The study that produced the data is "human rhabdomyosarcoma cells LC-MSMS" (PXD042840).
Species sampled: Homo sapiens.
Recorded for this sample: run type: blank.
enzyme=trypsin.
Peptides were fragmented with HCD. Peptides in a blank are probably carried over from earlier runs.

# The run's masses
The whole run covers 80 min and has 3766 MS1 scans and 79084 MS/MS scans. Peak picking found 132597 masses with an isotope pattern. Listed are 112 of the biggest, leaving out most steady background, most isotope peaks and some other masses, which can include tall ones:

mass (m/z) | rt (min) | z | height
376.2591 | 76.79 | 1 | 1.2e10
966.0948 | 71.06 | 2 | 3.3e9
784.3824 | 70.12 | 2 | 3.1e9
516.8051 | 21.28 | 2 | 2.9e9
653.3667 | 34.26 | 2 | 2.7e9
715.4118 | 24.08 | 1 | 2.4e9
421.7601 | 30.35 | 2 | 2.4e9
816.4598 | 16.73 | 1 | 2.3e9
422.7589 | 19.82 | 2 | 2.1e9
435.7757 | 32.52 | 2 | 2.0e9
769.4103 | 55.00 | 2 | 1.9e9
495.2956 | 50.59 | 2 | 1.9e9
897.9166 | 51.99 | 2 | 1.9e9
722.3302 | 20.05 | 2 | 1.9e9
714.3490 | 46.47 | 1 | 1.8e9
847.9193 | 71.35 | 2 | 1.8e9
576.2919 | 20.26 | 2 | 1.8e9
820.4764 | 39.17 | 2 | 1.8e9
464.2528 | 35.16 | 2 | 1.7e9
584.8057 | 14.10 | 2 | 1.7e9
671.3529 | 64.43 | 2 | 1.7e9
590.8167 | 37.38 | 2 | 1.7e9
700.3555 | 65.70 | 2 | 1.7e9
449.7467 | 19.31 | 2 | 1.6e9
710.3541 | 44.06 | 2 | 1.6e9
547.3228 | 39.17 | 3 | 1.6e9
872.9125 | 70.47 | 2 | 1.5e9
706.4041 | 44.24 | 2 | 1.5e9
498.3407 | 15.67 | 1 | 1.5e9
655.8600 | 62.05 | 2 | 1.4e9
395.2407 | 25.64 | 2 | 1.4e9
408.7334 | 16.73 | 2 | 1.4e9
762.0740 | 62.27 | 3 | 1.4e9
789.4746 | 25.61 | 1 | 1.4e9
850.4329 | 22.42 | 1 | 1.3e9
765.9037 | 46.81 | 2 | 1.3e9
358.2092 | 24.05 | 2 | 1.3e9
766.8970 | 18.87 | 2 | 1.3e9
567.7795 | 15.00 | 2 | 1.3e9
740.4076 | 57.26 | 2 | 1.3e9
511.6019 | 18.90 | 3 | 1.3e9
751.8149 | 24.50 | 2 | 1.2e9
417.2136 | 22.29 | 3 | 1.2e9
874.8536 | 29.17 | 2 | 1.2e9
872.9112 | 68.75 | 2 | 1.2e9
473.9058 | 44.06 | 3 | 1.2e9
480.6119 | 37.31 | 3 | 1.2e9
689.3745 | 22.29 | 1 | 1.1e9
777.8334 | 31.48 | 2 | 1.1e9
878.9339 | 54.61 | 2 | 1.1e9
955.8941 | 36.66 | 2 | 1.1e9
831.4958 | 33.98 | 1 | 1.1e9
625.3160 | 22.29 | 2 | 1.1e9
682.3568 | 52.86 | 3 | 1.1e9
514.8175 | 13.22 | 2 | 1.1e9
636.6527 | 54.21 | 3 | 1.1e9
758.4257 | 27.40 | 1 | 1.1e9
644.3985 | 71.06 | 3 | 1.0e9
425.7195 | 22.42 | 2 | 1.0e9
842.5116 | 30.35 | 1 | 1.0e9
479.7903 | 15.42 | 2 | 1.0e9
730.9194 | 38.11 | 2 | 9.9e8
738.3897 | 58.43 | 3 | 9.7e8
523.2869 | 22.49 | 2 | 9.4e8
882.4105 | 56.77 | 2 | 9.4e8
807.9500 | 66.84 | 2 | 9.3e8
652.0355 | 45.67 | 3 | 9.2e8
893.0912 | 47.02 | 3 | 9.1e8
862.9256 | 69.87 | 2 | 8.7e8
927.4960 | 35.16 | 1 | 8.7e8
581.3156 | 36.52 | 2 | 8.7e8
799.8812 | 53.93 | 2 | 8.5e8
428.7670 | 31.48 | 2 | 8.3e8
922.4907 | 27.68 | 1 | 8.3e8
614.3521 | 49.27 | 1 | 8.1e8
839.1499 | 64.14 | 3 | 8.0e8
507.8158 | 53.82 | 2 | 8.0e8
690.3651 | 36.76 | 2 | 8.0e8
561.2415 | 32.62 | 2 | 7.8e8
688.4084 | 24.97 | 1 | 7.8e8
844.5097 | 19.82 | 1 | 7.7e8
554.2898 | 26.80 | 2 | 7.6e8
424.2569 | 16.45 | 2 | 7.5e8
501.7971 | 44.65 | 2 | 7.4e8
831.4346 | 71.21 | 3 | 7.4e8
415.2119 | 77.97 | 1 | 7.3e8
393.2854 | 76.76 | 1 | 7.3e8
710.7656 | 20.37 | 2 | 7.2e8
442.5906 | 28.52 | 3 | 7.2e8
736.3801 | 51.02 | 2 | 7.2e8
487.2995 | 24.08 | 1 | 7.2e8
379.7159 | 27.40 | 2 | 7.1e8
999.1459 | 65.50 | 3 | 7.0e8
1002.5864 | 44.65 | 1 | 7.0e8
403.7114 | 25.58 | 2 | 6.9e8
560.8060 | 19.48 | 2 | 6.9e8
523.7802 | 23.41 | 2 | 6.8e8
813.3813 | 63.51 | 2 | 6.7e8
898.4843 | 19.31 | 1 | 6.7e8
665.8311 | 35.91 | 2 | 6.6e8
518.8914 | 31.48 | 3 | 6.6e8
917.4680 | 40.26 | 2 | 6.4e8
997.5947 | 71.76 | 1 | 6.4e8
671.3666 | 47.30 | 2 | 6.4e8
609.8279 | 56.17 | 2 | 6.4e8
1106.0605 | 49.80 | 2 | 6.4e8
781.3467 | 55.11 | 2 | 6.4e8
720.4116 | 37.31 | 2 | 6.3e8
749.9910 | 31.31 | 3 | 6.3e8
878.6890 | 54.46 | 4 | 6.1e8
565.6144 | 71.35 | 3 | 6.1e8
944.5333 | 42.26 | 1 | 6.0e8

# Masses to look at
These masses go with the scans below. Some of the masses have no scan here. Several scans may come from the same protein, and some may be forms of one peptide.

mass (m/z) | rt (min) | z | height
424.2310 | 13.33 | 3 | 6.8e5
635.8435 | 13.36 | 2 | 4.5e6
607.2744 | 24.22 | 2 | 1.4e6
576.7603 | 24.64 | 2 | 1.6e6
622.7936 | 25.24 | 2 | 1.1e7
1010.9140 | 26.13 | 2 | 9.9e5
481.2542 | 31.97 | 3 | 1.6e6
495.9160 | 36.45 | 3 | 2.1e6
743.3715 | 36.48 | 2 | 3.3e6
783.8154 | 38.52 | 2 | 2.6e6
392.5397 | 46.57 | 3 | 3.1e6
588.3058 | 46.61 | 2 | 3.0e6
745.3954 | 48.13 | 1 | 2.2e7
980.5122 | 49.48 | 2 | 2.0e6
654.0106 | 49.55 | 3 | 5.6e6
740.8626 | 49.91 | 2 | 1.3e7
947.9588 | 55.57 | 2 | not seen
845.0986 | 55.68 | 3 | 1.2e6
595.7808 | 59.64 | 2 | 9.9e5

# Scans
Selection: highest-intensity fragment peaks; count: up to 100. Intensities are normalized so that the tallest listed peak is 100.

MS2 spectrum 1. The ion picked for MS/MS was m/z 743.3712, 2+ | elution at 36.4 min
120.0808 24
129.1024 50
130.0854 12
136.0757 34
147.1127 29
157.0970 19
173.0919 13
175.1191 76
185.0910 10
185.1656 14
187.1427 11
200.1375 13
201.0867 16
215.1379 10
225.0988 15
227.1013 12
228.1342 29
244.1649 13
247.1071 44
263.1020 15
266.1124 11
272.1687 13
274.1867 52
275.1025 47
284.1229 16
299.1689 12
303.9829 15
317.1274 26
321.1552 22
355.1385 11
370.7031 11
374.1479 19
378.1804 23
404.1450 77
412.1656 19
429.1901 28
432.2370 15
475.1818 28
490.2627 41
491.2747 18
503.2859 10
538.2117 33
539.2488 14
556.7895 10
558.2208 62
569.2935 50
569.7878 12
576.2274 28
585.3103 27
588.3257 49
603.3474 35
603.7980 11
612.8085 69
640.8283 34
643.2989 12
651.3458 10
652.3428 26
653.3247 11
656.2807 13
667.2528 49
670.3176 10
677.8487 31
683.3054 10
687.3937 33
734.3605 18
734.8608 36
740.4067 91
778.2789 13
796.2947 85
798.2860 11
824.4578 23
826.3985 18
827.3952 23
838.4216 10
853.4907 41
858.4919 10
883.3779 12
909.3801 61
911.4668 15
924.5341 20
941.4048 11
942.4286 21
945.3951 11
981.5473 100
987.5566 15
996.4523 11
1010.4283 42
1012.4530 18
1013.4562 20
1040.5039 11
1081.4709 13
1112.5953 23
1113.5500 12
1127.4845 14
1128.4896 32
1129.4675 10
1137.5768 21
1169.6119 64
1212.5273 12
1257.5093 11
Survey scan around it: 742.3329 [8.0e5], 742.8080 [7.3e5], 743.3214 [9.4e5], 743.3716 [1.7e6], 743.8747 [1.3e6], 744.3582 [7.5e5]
What each peak is:
- y1, 175.1191
- y2, 274.1867
- b3, 317.1274
- b4, 374.1479
- y4, 490.2627
- y9++, 491.2747
- y10++, 556.7895
- y11++, 585.3103
- y5, 603.3474
- y12-NH3++, 640.8283
- y13++, 677.8487
- prec-H2O++, 734.3605
- prec-NH3++, 734.8608
- y6, 740.4067
- y7, 853.4907
- y8, 924.5341
- y9, 981.5473
- y10, 1112.5953
- y11, 1169.6119
Leading candidate: MGQGMGAIHLSEVR
Confidence in the match: firm
Also possible: none found

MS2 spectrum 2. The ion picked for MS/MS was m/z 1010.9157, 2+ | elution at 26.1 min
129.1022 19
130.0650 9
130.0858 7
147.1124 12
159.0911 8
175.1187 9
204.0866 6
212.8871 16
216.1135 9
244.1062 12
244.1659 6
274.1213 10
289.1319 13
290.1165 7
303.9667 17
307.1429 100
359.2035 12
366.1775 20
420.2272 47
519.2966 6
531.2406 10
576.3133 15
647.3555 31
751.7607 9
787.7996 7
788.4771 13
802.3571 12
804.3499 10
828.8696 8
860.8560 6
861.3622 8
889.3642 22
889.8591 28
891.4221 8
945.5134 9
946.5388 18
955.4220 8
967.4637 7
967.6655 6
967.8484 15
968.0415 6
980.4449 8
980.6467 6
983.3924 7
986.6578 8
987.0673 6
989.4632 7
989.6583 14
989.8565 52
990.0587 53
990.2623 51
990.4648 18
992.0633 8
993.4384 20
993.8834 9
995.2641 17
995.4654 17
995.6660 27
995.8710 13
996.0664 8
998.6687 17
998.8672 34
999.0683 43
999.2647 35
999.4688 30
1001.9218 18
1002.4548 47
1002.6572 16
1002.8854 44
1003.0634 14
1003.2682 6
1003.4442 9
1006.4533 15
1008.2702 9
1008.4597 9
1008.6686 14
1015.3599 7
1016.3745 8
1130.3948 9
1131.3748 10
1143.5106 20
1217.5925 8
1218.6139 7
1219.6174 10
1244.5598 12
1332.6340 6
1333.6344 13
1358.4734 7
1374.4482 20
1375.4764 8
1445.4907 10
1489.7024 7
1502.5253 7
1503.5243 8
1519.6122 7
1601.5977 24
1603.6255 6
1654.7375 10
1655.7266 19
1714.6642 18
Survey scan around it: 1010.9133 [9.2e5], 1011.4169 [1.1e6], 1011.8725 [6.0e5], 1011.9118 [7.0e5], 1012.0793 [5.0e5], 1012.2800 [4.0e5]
What each peak is:
- y1-H2O, 129.1022
- y1-NH3, 130.0858
- y1, 147.1124
- W immonium, 159.0911
- a2, 216.1135
- b2, 244.1062
- y2-H2O, 289.1319
- y2-NH3, 290.1165
- y2, 307.1429
- y3, 420.2272
- y4, 519.2966
- y5, 576.3133
- y6, 647.3555
- b14++, 751.7607
- y15++, 860.8560
- y15++ 13C, 861.3622
- y16++, 889.3642
- y16++ 13C, 889.8591
- y8, 891.4221
- prec-H2O++, 1001.9218
- y9, 1006.4533
- b9, 1015.3599
- b10, 1130.3948
- y10, 1143.5106
- y11, 1244.5598
- b12, 1374.4482
- b13, 1445.4907
- b14, 1502.5253
- b14 13C, 1503.5243
- y13, 1519.6122
- b15, 1601.5977
- b16, 1714.6642
Leading candidate: GWGNSDC(cam)THDEDAGVIC(cam)K
Confidence in the match: firm
Also possible: none found

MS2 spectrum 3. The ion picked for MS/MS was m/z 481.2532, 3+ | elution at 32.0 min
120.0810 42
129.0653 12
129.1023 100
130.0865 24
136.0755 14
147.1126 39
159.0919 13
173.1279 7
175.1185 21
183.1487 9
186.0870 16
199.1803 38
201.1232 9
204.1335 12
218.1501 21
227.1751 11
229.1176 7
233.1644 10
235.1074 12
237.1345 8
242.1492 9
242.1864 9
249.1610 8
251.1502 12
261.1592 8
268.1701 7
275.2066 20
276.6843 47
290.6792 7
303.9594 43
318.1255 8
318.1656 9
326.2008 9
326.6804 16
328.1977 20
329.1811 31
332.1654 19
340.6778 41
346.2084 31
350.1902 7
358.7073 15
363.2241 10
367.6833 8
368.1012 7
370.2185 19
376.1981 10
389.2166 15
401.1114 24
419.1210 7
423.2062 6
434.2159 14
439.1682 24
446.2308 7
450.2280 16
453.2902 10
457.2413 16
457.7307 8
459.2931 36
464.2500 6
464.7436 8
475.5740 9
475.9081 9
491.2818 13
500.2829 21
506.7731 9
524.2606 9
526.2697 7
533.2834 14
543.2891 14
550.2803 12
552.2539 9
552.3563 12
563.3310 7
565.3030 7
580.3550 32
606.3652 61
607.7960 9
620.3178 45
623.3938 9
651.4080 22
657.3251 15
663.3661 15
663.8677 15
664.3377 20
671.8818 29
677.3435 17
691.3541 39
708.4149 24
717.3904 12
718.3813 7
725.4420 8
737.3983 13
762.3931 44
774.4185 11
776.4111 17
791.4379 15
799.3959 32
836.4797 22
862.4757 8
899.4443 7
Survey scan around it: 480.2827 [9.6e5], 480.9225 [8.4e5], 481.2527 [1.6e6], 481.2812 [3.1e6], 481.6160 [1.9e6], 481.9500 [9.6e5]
What each peak is:
- W immonium, 159.0919
- y1, 175.1185
- y2-NH3, 318.1255
- int. AASV, 329.1811
- b5-NH3++, 332.1654
- b5++, 340.6778
- b6-NH3++, 367.6833
- b6++, 376.1981
- y3, 434.2159
- b8-H2O++, 446.2308
- y8++, 450.2280
- prec-NH3+++, 475.5740
- prec-NH3+++ 13C, 475.9081
- y9++, 506.7731
- b4-NH3, 526.2697
- y4, 533.2834
- b4, 543.2891
- int. WDLH, 552.2539
- y5, 620.3178
- y11++, 657.3251
- y6, 691.3541
- y7, 762.3931
- y8, 899.4443
Leading candidate: KWDLHAASVVC(cam)R
Confidence in the match: firm
Also possible: none found

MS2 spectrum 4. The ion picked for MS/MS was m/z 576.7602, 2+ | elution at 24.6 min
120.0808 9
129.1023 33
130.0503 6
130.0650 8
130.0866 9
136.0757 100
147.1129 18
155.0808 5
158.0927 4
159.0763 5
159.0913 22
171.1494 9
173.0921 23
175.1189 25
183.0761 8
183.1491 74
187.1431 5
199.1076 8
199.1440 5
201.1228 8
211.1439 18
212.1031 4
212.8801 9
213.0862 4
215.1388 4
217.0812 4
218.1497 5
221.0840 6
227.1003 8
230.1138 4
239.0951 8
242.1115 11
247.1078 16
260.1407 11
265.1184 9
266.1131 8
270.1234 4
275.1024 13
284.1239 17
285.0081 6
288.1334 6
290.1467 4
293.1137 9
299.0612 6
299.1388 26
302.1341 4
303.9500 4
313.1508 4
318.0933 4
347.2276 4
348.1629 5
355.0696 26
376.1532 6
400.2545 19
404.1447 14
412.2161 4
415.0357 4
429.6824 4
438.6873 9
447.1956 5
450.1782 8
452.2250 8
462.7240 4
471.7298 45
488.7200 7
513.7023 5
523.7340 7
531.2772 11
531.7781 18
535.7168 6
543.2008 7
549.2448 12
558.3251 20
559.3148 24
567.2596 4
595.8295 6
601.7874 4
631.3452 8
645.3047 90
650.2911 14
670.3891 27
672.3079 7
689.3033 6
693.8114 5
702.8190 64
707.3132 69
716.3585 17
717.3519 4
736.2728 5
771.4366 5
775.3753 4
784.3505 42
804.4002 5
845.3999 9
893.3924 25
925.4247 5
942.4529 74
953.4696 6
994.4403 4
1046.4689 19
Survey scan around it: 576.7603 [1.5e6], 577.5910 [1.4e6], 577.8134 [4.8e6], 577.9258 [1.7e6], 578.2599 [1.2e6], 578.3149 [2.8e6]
What each peak is:
- y1-NH3, 158.0927
- b2, 159.0763
- W immonium, 159.0913
- y1, 175.1189
- b3-H2O, 242.1115
- y2, 290.1467
- y7-NH3++, 438.6873
- y7++, 447.1956
- y3, 450.1782
- y8-H2O++, 488.7200
- y4, 549.2448
- y5, 650.2911
- y6-H2O, 689.3033
- y6, 707.3132
- y7, 893.3924
- y8, 994.4403
Leading candidate: ASTWGTVC(cam)DR
Confidence in the match: firm
Also possible: none found

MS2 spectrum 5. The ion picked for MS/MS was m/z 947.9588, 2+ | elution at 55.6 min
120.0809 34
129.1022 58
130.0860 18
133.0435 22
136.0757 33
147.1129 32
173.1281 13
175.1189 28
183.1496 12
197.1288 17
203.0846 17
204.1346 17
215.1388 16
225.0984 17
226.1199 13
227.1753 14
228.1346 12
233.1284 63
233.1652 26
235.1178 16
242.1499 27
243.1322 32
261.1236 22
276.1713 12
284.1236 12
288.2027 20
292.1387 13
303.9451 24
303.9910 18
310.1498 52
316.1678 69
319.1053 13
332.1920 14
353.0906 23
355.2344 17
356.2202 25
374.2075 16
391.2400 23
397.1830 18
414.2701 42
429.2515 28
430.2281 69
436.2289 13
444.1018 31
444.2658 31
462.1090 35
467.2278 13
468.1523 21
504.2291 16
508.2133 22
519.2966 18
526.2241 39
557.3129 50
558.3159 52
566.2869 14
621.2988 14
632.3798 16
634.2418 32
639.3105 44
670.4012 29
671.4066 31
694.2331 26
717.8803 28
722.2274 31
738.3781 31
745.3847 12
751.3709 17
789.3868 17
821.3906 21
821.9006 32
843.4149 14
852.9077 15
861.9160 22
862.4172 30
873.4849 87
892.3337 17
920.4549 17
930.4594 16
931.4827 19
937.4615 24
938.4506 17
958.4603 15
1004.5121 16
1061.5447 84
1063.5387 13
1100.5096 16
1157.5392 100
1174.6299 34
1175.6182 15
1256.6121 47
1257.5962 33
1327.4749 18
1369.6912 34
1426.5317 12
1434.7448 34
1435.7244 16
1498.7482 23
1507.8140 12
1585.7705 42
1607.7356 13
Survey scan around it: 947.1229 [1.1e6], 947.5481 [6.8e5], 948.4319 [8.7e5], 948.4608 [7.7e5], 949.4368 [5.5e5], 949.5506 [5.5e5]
What each peak is:
- F immonium, 120.0809
- Y immonium, 136.0757
- y1, 175.1189
- b3-H2O, 292.1387
- b3, 310.1498
- b4, 397.1830
- y4, 436.2289
- int. HSEL, 467.2278
- b5-H2O, 508.2133
- b5, 526.2241
- b6-H2O, 621.2988
- b6, 639.3105
- b7, 738.3781
- y7, 751.3709
- y15-H2O++, 852.9077
- y15++, 861.9160
- y15++ 13C, 862.4172
- y8, 937.4615
- b9, 958.4603
- y9, 1100.5096
- y10, 1157.5392
- y11, 1256.6121
- y12, 1369.6912
- y13, 1498.7482
- y14, 1585.7705
Leading candidate: TAHSELVGYWSVEFGGR
Confidence in the match: firm
Also possible: none found

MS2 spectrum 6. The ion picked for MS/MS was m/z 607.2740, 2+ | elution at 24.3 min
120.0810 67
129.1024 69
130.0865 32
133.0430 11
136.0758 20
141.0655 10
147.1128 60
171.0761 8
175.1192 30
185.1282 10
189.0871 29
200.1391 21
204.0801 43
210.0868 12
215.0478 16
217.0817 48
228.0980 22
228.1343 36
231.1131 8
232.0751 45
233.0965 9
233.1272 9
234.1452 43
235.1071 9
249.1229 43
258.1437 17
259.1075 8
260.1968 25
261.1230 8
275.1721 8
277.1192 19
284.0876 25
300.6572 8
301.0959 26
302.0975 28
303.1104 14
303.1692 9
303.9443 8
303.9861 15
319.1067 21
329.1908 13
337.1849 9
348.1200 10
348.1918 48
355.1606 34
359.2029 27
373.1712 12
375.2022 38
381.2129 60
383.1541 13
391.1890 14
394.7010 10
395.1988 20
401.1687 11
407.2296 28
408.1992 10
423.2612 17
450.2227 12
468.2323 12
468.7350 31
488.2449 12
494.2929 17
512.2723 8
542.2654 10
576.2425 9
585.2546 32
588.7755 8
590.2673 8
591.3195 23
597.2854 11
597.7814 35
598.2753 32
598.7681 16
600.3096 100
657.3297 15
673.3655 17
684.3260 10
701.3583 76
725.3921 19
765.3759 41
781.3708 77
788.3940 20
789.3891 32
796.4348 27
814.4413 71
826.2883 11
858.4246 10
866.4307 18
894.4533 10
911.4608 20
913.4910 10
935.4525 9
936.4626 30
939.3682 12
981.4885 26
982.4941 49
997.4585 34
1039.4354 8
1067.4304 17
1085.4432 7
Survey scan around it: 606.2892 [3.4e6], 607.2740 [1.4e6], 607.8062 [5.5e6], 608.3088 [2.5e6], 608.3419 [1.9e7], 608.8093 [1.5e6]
What each peak is:
- y1-H2O, 129.1024
- y1-NH3, 130.0865
- y1, 147.1128
- a2, 189.0871
- b2, 217.0817
- y2-NH3, 258.1437
- y2, 275.1721
- b3, 348.1200
- prec-H2O++, 598.2753
- prec-NH3++, 598.7681
- y6, 765.3759
- b7, 826.2883
- y7, 866.4307
- b8, 939.3682
- y8, 997.4585
- a9, 1039.4354
- b9, 1067.4304
Leading candidate: SEMTPEELQK with a sodium ion in place of a proton (+21.982 Da); the site is not settled
Confidence in the match: good
Also possible: none found

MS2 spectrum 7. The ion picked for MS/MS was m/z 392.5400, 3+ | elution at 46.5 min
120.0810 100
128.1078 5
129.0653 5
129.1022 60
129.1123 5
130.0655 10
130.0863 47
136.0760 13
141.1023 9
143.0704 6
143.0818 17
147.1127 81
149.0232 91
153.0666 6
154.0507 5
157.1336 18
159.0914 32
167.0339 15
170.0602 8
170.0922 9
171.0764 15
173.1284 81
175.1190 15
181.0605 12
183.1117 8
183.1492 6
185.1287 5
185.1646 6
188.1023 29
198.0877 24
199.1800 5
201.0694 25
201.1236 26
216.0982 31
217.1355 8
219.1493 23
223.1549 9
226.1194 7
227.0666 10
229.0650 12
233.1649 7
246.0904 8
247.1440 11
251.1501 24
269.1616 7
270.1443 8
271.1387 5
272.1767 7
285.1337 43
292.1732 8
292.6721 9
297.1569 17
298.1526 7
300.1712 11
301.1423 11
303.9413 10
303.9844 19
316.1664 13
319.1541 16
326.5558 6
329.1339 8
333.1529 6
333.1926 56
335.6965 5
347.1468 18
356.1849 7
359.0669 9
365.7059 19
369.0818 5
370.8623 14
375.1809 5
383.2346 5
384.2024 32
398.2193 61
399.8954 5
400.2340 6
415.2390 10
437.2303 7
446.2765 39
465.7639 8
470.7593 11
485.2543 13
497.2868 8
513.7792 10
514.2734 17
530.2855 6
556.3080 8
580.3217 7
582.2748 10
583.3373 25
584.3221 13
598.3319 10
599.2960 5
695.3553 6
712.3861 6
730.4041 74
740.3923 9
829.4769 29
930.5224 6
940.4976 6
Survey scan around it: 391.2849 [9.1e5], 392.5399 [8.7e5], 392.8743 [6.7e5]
What each peak is:
- F immonium, 120.0810
- y1-H2O, 129.1022
- y1-NH3, 130.0863
- y1, 147.1127
- W immonium, 159.0914
- b2-NH3, 229.0650
- b2, 246.0904
- y4++, 292.1732
- y2-NH3, 316.1664
- y2, 333.1926
- y5++, 365.7059
- int. VFH, 384.2024
- int. FHI, 398.2193
- y6++, 415.2390
- int. HIW, 437.2303
- y3, 446.2765
- y7++, 465.7639
- int. TVFH, 485.2543
- int. VFHI, 497.2868
- y8-H2O++, 513.7792
- y8-NH3++, 514.2734
- y4, 583.3373
- y5, 730.4041
- y6, 829.4769
- y7, 930.5224
Leading candidate: MNTVFHIWK
Confidence in the match: firm
Also possible: none found

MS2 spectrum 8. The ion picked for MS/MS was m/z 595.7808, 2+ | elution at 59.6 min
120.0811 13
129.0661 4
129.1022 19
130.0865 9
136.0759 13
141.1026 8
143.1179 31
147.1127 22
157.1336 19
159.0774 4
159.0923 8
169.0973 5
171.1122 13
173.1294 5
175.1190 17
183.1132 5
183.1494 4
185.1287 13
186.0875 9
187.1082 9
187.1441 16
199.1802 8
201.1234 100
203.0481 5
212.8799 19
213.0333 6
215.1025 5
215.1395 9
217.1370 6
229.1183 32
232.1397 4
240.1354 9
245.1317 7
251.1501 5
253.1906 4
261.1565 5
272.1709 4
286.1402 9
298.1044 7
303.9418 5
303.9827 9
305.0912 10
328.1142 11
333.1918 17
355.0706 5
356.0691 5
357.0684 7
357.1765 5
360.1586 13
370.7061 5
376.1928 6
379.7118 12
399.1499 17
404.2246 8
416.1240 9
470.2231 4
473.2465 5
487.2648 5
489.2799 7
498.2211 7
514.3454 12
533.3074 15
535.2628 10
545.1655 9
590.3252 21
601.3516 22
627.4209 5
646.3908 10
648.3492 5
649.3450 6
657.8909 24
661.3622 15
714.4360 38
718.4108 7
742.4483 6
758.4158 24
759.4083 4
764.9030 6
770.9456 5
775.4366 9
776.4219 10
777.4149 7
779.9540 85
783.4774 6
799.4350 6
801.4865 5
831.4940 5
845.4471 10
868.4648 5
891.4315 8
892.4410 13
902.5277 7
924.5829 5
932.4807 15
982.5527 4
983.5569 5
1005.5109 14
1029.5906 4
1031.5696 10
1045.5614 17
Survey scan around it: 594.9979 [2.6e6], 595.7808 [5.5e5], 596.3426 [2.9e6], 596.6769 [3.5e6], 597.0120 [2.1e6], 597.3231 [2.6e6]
What each peak is:
- y1-H2O, 129.1022
- y1-NH3, 130.0865
- y1, 147.1127
- W immonium, 159.0923
- a2, 203.0481
- b2-H2O, 213.0333
- y2, 333.1918
- y6-NH3++, 379.7118
- b4, 416.1240
- y4, 533.3074
- b5, 545.1655
- y5, 646.3908
- y6, 775.4366
Leading candidate: C(pyrocam)SGQELSLWK
Confidence in the match: tentative
Also possible: none found

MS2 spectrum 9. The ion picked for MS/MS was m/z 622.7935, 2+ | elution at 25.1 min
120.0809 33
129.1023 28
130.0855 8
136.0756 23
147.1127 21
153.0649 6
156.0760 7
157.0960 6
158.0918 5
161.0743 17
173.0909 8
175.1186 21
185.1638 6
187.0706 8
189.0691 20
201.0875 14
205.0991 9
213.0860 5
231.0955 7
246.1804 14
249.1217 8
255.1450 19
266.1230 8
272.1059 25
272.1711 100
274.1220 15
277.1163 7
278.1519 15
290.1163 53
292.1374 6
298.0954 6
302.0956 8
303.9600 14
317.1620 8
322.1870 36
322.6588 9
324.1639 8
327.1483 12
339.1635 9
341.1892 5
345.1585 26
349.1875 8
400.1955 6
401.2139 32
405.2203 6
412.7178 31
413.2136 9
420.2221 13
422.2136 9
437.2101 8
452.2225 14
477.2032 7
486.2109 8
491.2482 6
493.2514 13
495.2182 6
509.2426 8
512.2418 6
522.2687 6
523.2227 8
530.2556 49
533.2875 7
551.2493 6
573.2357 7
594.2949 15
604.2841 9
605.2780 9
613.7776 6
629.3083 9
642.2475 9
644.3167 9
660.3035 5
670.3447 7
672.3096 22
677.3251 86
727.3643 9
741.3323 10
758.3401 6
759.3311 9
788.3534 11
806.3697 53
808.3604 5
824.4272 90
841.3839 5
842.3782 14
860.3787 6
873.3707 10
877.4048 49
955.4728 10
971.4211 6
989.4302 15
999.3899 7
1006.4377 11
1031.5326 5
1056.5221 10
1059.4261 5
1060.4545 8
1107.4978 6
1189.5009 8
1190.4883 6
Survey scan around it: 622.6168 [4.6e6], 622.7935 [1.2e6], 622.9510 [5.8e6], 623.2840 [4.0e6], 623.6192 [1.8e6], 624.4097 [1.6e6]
What each peak is:
- y1-H2O, 129.1023
- y1-NH3, 130.0855
- y1, 147.1127
- y2, 246.1804
- b2, 298.0954
- prec-H2O++, 613.7776
- b5, 642.2475
- b8, 999.3899
- y9, 1107.4978
Leading candidate: HC(cam)NMVLEN(deam)VK
Confidence in the match: speculative
Also possible: HC(cam)N(deam)MVLENVK - speculative
Too few site-determining ions to place the modification firmly.

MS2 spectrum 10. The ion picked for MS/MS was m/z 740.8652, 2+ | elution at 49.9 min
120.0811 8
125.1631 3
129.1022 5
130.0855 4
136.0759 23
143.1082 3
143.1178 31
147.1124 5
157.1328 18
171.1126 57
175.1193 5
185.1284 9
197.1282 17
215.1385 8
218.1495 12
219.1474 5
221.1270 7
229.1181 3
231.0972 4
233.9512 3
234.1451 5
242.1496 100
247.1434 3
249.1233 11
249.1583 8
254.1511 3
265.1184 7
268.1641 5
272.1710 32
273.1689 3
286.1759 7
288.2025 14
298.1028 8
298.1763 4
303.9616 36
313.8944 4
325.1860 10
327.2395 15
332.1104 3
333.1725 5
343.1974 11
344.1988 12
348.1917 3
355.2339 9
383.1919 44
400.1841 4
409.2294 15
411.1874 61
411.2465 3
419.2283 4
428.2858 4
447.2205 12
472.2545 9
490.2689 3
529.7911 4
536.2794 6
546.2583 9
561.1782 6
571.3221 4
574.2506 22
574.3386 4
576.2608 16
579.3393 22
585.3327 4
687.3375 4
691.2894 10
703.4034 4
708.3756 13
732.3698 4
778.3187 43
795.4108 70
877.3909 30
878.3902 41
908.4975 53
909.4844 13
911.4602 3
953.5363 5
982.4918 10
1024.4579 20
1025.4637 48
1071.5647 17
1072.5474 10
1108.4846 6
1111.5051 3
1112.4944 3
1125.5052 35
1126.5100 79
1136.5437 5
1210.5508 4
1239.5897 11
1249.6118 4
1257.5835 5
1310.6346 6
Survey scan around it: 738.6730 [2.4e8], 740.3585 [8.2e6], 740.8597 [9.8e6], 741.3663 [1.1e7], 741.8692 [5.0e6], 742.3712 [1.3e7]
What each peak is:
- F immonium, 120.0811
- y1-H2O, 129.1022
- y1-NH3, 130.0855
- a2, 143.1178
- y1, 147.1124
- b2, 171.1126
- y2, 218.1495
- b3, 242.1496
- int. AIT-H2O, 268.1641
- int. AIT, 286.1759
- a4, 327.2395
- int. SDE, 332.1104
- y3, 333.1725
- int. TFV, 348.1917
- b4, 355.2339
- y4, 447.2205
- y5, 576.2608
- b6-H2O, 585.3327
- y6, 691.2894
- y7, 778.3187
- y8, 877.3909
- y8 13C, 878.3902
- y9, 1024.4579
- y9 13C, 1025.4637
- y10-NH3, 1108.4846
- y10, 1125.5052
- y10 13C, 1126.5100
Leading candidate: GLAITFVSDENDAK isolated at M+1
Confidence in the match: tentative
Also possible: none found

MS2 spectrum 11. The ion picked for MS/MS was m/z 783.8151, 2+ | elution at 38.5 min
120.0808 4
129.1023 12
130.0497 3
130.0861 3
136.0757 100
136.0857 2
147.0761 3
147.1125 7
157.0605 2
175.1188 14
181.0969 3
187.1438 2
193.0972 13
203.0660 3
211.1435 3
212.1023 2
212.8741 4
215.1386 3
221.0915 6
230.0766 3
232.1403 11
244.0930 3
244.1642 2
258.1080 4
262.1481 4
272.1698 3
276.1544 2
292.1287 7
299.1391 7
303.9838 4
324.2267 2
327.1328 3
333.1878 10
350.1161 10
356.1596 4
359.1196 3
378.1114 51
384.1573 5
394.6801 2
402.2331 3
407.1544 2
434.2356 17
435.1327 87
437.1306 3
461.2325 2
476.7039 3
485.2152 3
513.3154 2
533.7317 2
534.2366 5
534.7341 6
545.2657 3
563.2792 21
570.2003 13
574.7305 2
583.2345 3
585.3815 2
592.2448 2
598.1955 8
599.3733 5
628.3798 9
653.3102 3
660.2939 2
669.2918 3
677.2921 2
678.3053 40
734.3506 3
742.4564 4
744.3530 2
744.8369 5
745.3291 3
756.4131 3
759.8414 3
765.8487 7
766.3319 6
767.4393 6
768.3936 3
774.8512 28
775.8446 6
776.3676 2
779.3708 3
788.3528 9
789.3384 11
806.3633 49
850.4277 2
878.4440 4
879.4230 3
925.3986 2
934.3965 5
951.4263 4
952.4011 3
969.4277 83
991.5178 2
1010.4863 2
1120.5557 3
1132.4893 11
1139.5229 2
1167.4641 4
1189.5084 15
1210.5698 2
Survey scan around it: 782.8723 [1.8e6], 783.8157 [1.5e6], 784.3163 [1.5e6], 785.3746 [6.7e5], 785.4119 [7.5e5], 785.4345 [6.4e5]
What each peak is:
- Y immonium, 136.0757
- y1, 175.1188
- int. YG-CO, 193.0972
- int. YG, 221.0915
- y2, 232.1403
- int. QD, 244.0930
- int. YQ, 292.1287
- int. YY-CO, 299.1391
- int. YY, 327.1328
- y3, 333.1878
- a3, 350.1161
- b3, 378.1114
- int. YGY, 384.1573
- y7-H2O++, 394.6801
- int. YQD, 407.1544
- y4, 434.2356
- b4, 435.1327
- y8-NH3++, 476.7039
- y8++, 485.2152
- y5-H2O, 545.2657
- y5, 563.2792
- a5, 570.2003
- b5, 598.1955
- y6-H2O, 660.2939
- y6, 678.3053
- y7-H2O, 788.3528
- y7-NH3, 789.3384
- y7, 806.3633
- y8-NH3, 952.4011
- y8, 969.4277
- y9, 1132.4893
- y10, 1189.5084
Leading candidate: C(pyrocam)AYGYYQDETTGR
Confidence in the match: fair
Also possible: none found

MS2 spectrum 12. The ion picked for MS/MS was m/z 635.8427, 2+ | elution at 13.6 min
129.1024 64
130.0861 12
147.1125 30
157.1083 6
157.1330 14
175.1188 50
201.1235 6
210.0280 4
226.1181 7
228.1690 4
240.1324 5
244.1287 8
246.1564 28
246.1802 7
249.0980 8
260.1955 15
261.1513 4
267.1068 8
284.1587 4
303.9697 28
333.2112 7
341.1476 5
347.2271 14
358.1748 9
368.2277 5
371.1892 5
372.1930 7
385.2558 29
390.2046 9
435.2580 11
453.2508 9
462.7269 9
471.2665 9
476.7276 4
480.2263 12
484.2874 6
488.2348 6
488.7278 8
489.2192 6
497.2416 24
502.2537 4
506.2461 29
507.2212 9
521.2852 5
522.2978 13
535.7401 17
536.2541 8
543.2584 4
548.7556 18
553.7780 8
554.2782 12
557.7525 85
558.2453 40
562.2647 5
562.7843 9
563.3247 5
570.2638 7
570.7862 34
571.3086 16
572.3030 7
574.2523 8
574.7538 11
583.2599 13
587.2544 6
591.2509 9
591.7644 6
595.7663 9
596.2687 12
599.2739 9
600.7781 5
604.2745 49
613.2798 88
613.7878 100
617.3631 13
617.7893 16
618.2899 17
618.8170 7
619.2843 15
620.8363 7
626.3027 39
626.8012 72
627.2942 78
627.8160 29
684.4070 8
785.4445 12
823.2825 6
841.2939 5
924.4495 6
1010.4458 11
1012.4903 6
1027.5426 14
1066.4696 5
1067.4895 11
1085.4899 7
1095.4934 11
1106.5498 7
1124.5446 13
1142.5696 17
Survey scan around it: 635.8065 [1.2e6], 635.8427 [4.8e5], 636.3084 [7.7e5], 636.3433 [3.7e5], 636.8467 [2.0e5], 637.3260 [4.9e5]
What each peak is:
- y1-H2O, 129.1024
- y1-NH3, 130.0861
- y1, 147.1125
- b2-H2O, 226.1181
- b2, 244.1287
- y2, 260.1955
- b3-NH3, 341.1476
- y3, 347.2271
- b3, 358.1748
- b8++, 462.7269
- y4, 484.2874
- b9-H2O++, 497.2416
- b9++, 506.2461
- b10-H2O++, 553.7780
- b10-NH3++, 554.2782
- b10++, 562.7843
- y5, 571.3086
- y6, 684.4070
- y7, 785.4445
- b8, 924.4495
- y9, 1027.5426
- b10-H2O, 1106.5498
- b10, 1124.5446
- y10, 1142.5696
Leading candidate: KDNQTLSHSLK
Confidence in the match: firm
Also possible: none found

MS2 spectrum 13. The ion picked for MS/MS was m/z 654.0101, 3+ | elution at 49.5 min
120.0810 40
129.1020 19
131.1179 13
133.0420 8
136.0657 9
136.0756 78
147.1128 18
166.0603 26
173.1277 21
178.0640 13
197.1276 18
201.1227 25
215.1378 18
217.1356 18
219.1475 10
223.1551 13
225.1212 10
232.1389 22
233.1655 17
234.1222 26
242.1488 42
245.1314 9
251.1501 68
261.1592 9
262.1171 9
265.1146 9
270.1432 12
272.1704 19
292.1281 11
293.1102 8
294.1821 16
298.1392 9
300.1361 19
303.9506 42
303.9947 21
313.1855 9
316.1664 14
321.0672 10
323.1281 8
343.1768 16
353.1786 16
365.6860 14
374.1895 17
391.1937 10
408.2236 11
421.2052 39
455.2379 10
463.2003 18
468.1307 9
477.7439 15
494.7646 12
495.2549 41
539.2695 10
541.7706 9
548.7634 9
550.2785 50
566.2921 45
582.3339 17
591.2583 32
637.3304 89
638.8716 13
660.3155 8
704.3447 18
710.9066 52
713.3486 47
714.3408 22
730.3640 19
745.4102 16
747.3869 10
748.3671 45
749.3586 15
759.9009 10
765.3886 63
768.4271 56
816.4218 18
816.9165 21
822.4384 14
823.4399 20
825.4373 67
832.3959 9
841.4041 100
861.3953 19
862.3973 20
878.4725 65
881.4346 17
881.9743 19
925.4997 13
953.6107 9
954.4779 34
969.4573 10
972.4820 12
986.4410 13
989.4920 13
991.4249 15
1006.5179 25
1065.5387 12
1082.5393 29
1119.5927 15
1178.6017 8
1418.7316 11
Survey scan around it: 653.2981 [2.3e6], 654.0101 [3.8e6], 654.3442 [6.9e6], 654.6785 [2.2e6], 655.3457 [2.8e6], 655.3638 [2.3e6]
What each peak is:
- F immonium, 120.0810
- y1-H2O, 129.1020
- Y immonium, 136.0756
- y1, 147.1128
- a2, 223.1551
- int. NF-CO, 234.1222
- int. QL, 242.1488
- b2, 251.1501
- int. NF, 262.1171
- int. YQ, 292.1281
- y2, 294.1821
- int. PMA, 300.1361
- int. LQA, 313.1855
- y7-H2O++, 374.1895
- y3-NH3, 391.1937
- y3, 408.2236
- b7++, 421.2052
- int. PMAY, 463.2003
- b8++, 477.7439
- y9-H2O++, 494.7646
- y4, 495.2549
- b9++, 541.7706
- b5, 550.2785
- y5, 566.2921
- int. PMAYQ, 591.2583
- y6, 637.3304
- int. PMAYQL, 704.3447
- b6, 713.3486
- y7-H2O, 747.3869
- y7-NH3, 748.3671
- y7, 765.3886
- b7, 841.4041
- y8, 878.4725
- b8, 954.4779
- y9-NH3, 989.4920
- y9, 1006.5179
- b9, 1082.5393
- b10-NH3, 1178.6017
Leading candidate: IHPMAYQLQLQAASNFK
Confidence in the match: firm
Also possible: none found

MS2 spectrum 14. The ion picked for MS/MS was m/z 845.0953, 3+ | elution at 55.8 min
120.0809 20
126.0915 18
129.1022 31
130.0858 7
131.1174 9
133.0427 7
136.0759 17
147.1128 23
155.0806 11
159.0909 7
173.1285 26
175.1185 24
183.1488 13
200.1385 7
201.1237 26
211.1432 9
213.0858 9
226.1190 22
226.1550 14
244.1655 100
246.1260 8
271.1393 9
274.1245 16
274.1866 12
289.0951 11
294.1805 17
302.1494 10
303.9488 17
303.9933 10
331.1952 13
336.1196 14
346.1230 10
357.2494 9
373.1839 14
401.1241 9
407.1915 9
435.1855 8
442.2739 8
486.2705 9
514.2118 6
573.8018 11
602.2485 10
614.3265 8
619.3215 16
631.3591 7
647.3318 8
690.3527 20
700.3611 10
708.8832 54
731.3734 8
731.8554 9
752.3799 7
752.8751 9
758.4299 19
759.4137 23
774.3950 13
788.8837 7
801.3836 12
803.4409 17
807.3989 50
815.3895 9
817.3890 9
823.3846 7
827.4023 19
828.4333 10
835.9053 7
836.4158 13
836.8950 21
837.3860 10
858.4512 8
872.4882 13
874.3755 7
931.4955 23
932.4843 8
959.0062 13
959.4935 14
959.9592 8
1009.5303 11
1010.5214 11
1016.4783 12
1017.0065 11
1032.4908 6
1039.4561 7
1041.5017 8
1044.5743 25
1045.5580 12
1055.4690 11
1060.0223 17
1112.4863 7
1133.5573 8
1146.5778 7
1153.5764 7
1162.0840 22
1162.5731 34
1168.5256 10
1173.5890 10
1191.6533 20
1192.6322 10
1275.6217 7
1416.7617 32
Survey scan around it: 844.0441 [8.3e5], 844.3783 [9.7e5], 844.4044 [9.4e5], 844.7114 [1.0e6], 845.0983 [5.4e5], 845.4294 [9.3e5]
What each peak is:
- F immonium, 120.0809
- y1, 175.1185
- a2, 183.1488
- b2, 211.1432
- y2, 274.1866
- y9++, 573.8018
- y5-NH3, 614.3265
- y12++, 752.3799
- y12++ 13C, 752.8751
- y6, 759.4137
- y21+++, 807.3989
- y14++, 858.4512
- y7, 872.4882
- y16++, 959.0062
- y8, 1009.5303
- y18++, 1060.0223
- y19++, 1133.5573
- y20-NH3++, 1153.5764
- y20++, 1162.0840
- y10, 1275.6217
Leading candidate: LPGFSDSNVIEVEHHLQVEEVR
Confidence in the match: firm
Also possible: none found

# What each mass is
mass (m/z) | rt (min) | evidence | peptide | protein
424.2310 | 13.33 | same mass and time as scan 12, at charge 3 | KDNQTLSHSLK | USE1
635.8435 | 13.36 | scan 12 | KDNQTLSHSLK | USE1
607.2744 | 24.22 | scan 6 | SEMTPEELQK with a sodium ion in place of a proton (+21.982 Da) (unlocalised) | SNRPD2
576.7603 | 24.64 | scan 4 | ASTWGTVC(cam)DR | LOXL3
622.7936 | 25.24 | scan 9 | HC(cam)NMVLEN(deam)VK (only a guess) | SNRPD2, if the peptide is right
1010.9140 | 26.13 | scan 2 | GWGNSDC(cam)THDEDAGVIC(cam)K | LOXL3
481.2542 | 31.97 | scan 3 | KWDLHAASVVC(cam)R | LOXL3
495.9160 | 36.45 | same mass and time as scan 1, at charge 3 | MGQGMGAIHLSEVR | LOXL3
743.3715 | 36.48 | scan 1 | MGQGMGAIHLSEVR | LOXL3
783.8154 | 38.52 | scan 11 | C(pyrocam)AYGYYQDETTGR (uncertain) | NGFR, if the peptide is right
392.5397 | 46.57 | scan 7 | MNTVFHIWK | NIPSNAP3A
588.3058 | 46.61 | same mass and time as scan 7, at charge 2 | MNTVFHIWK | NIPSNAP3A
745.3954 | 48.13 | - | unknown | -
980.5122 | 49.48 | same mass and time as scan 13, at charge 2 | IHPMAYQLQLQAASNFK | CSNK2B
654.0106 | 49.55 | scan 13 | IHPMAYQLQLQAASNFK | CSNK2B
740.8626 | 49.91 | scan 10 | GLAITFVSDENDAK isolated at M+1 (only a guess) | DDX39B (or a close relative), if the peptide is right
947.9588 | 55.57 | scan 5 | TAHSELVGYWSVEFGGR | NIPSNAP3A
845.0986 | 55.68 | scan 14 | LPGFSDSNVIEVEHHLQVEEVR | LOXL3
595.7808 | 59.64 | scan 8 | C(pyrocam)SGQELSLWK (only a guess) | LOXL3, if the peptide is right

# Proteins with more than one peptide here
- Scans 1, 2, 3, 4 and 14: 5 peptides of Lysyl oxidase homolog 3 (LOXL3, P58215). These scans cover residues 128-145, 149-170, 325-346 and 362-375 of its 753 residues. Scan 8 may belong here too.
- Scans 5 and 7: 2 peptides of Protein NipSnap homolog 3A (NIPSNAP3A, Q9UFN0). These scans cover residues 64-89 of its 247 residues.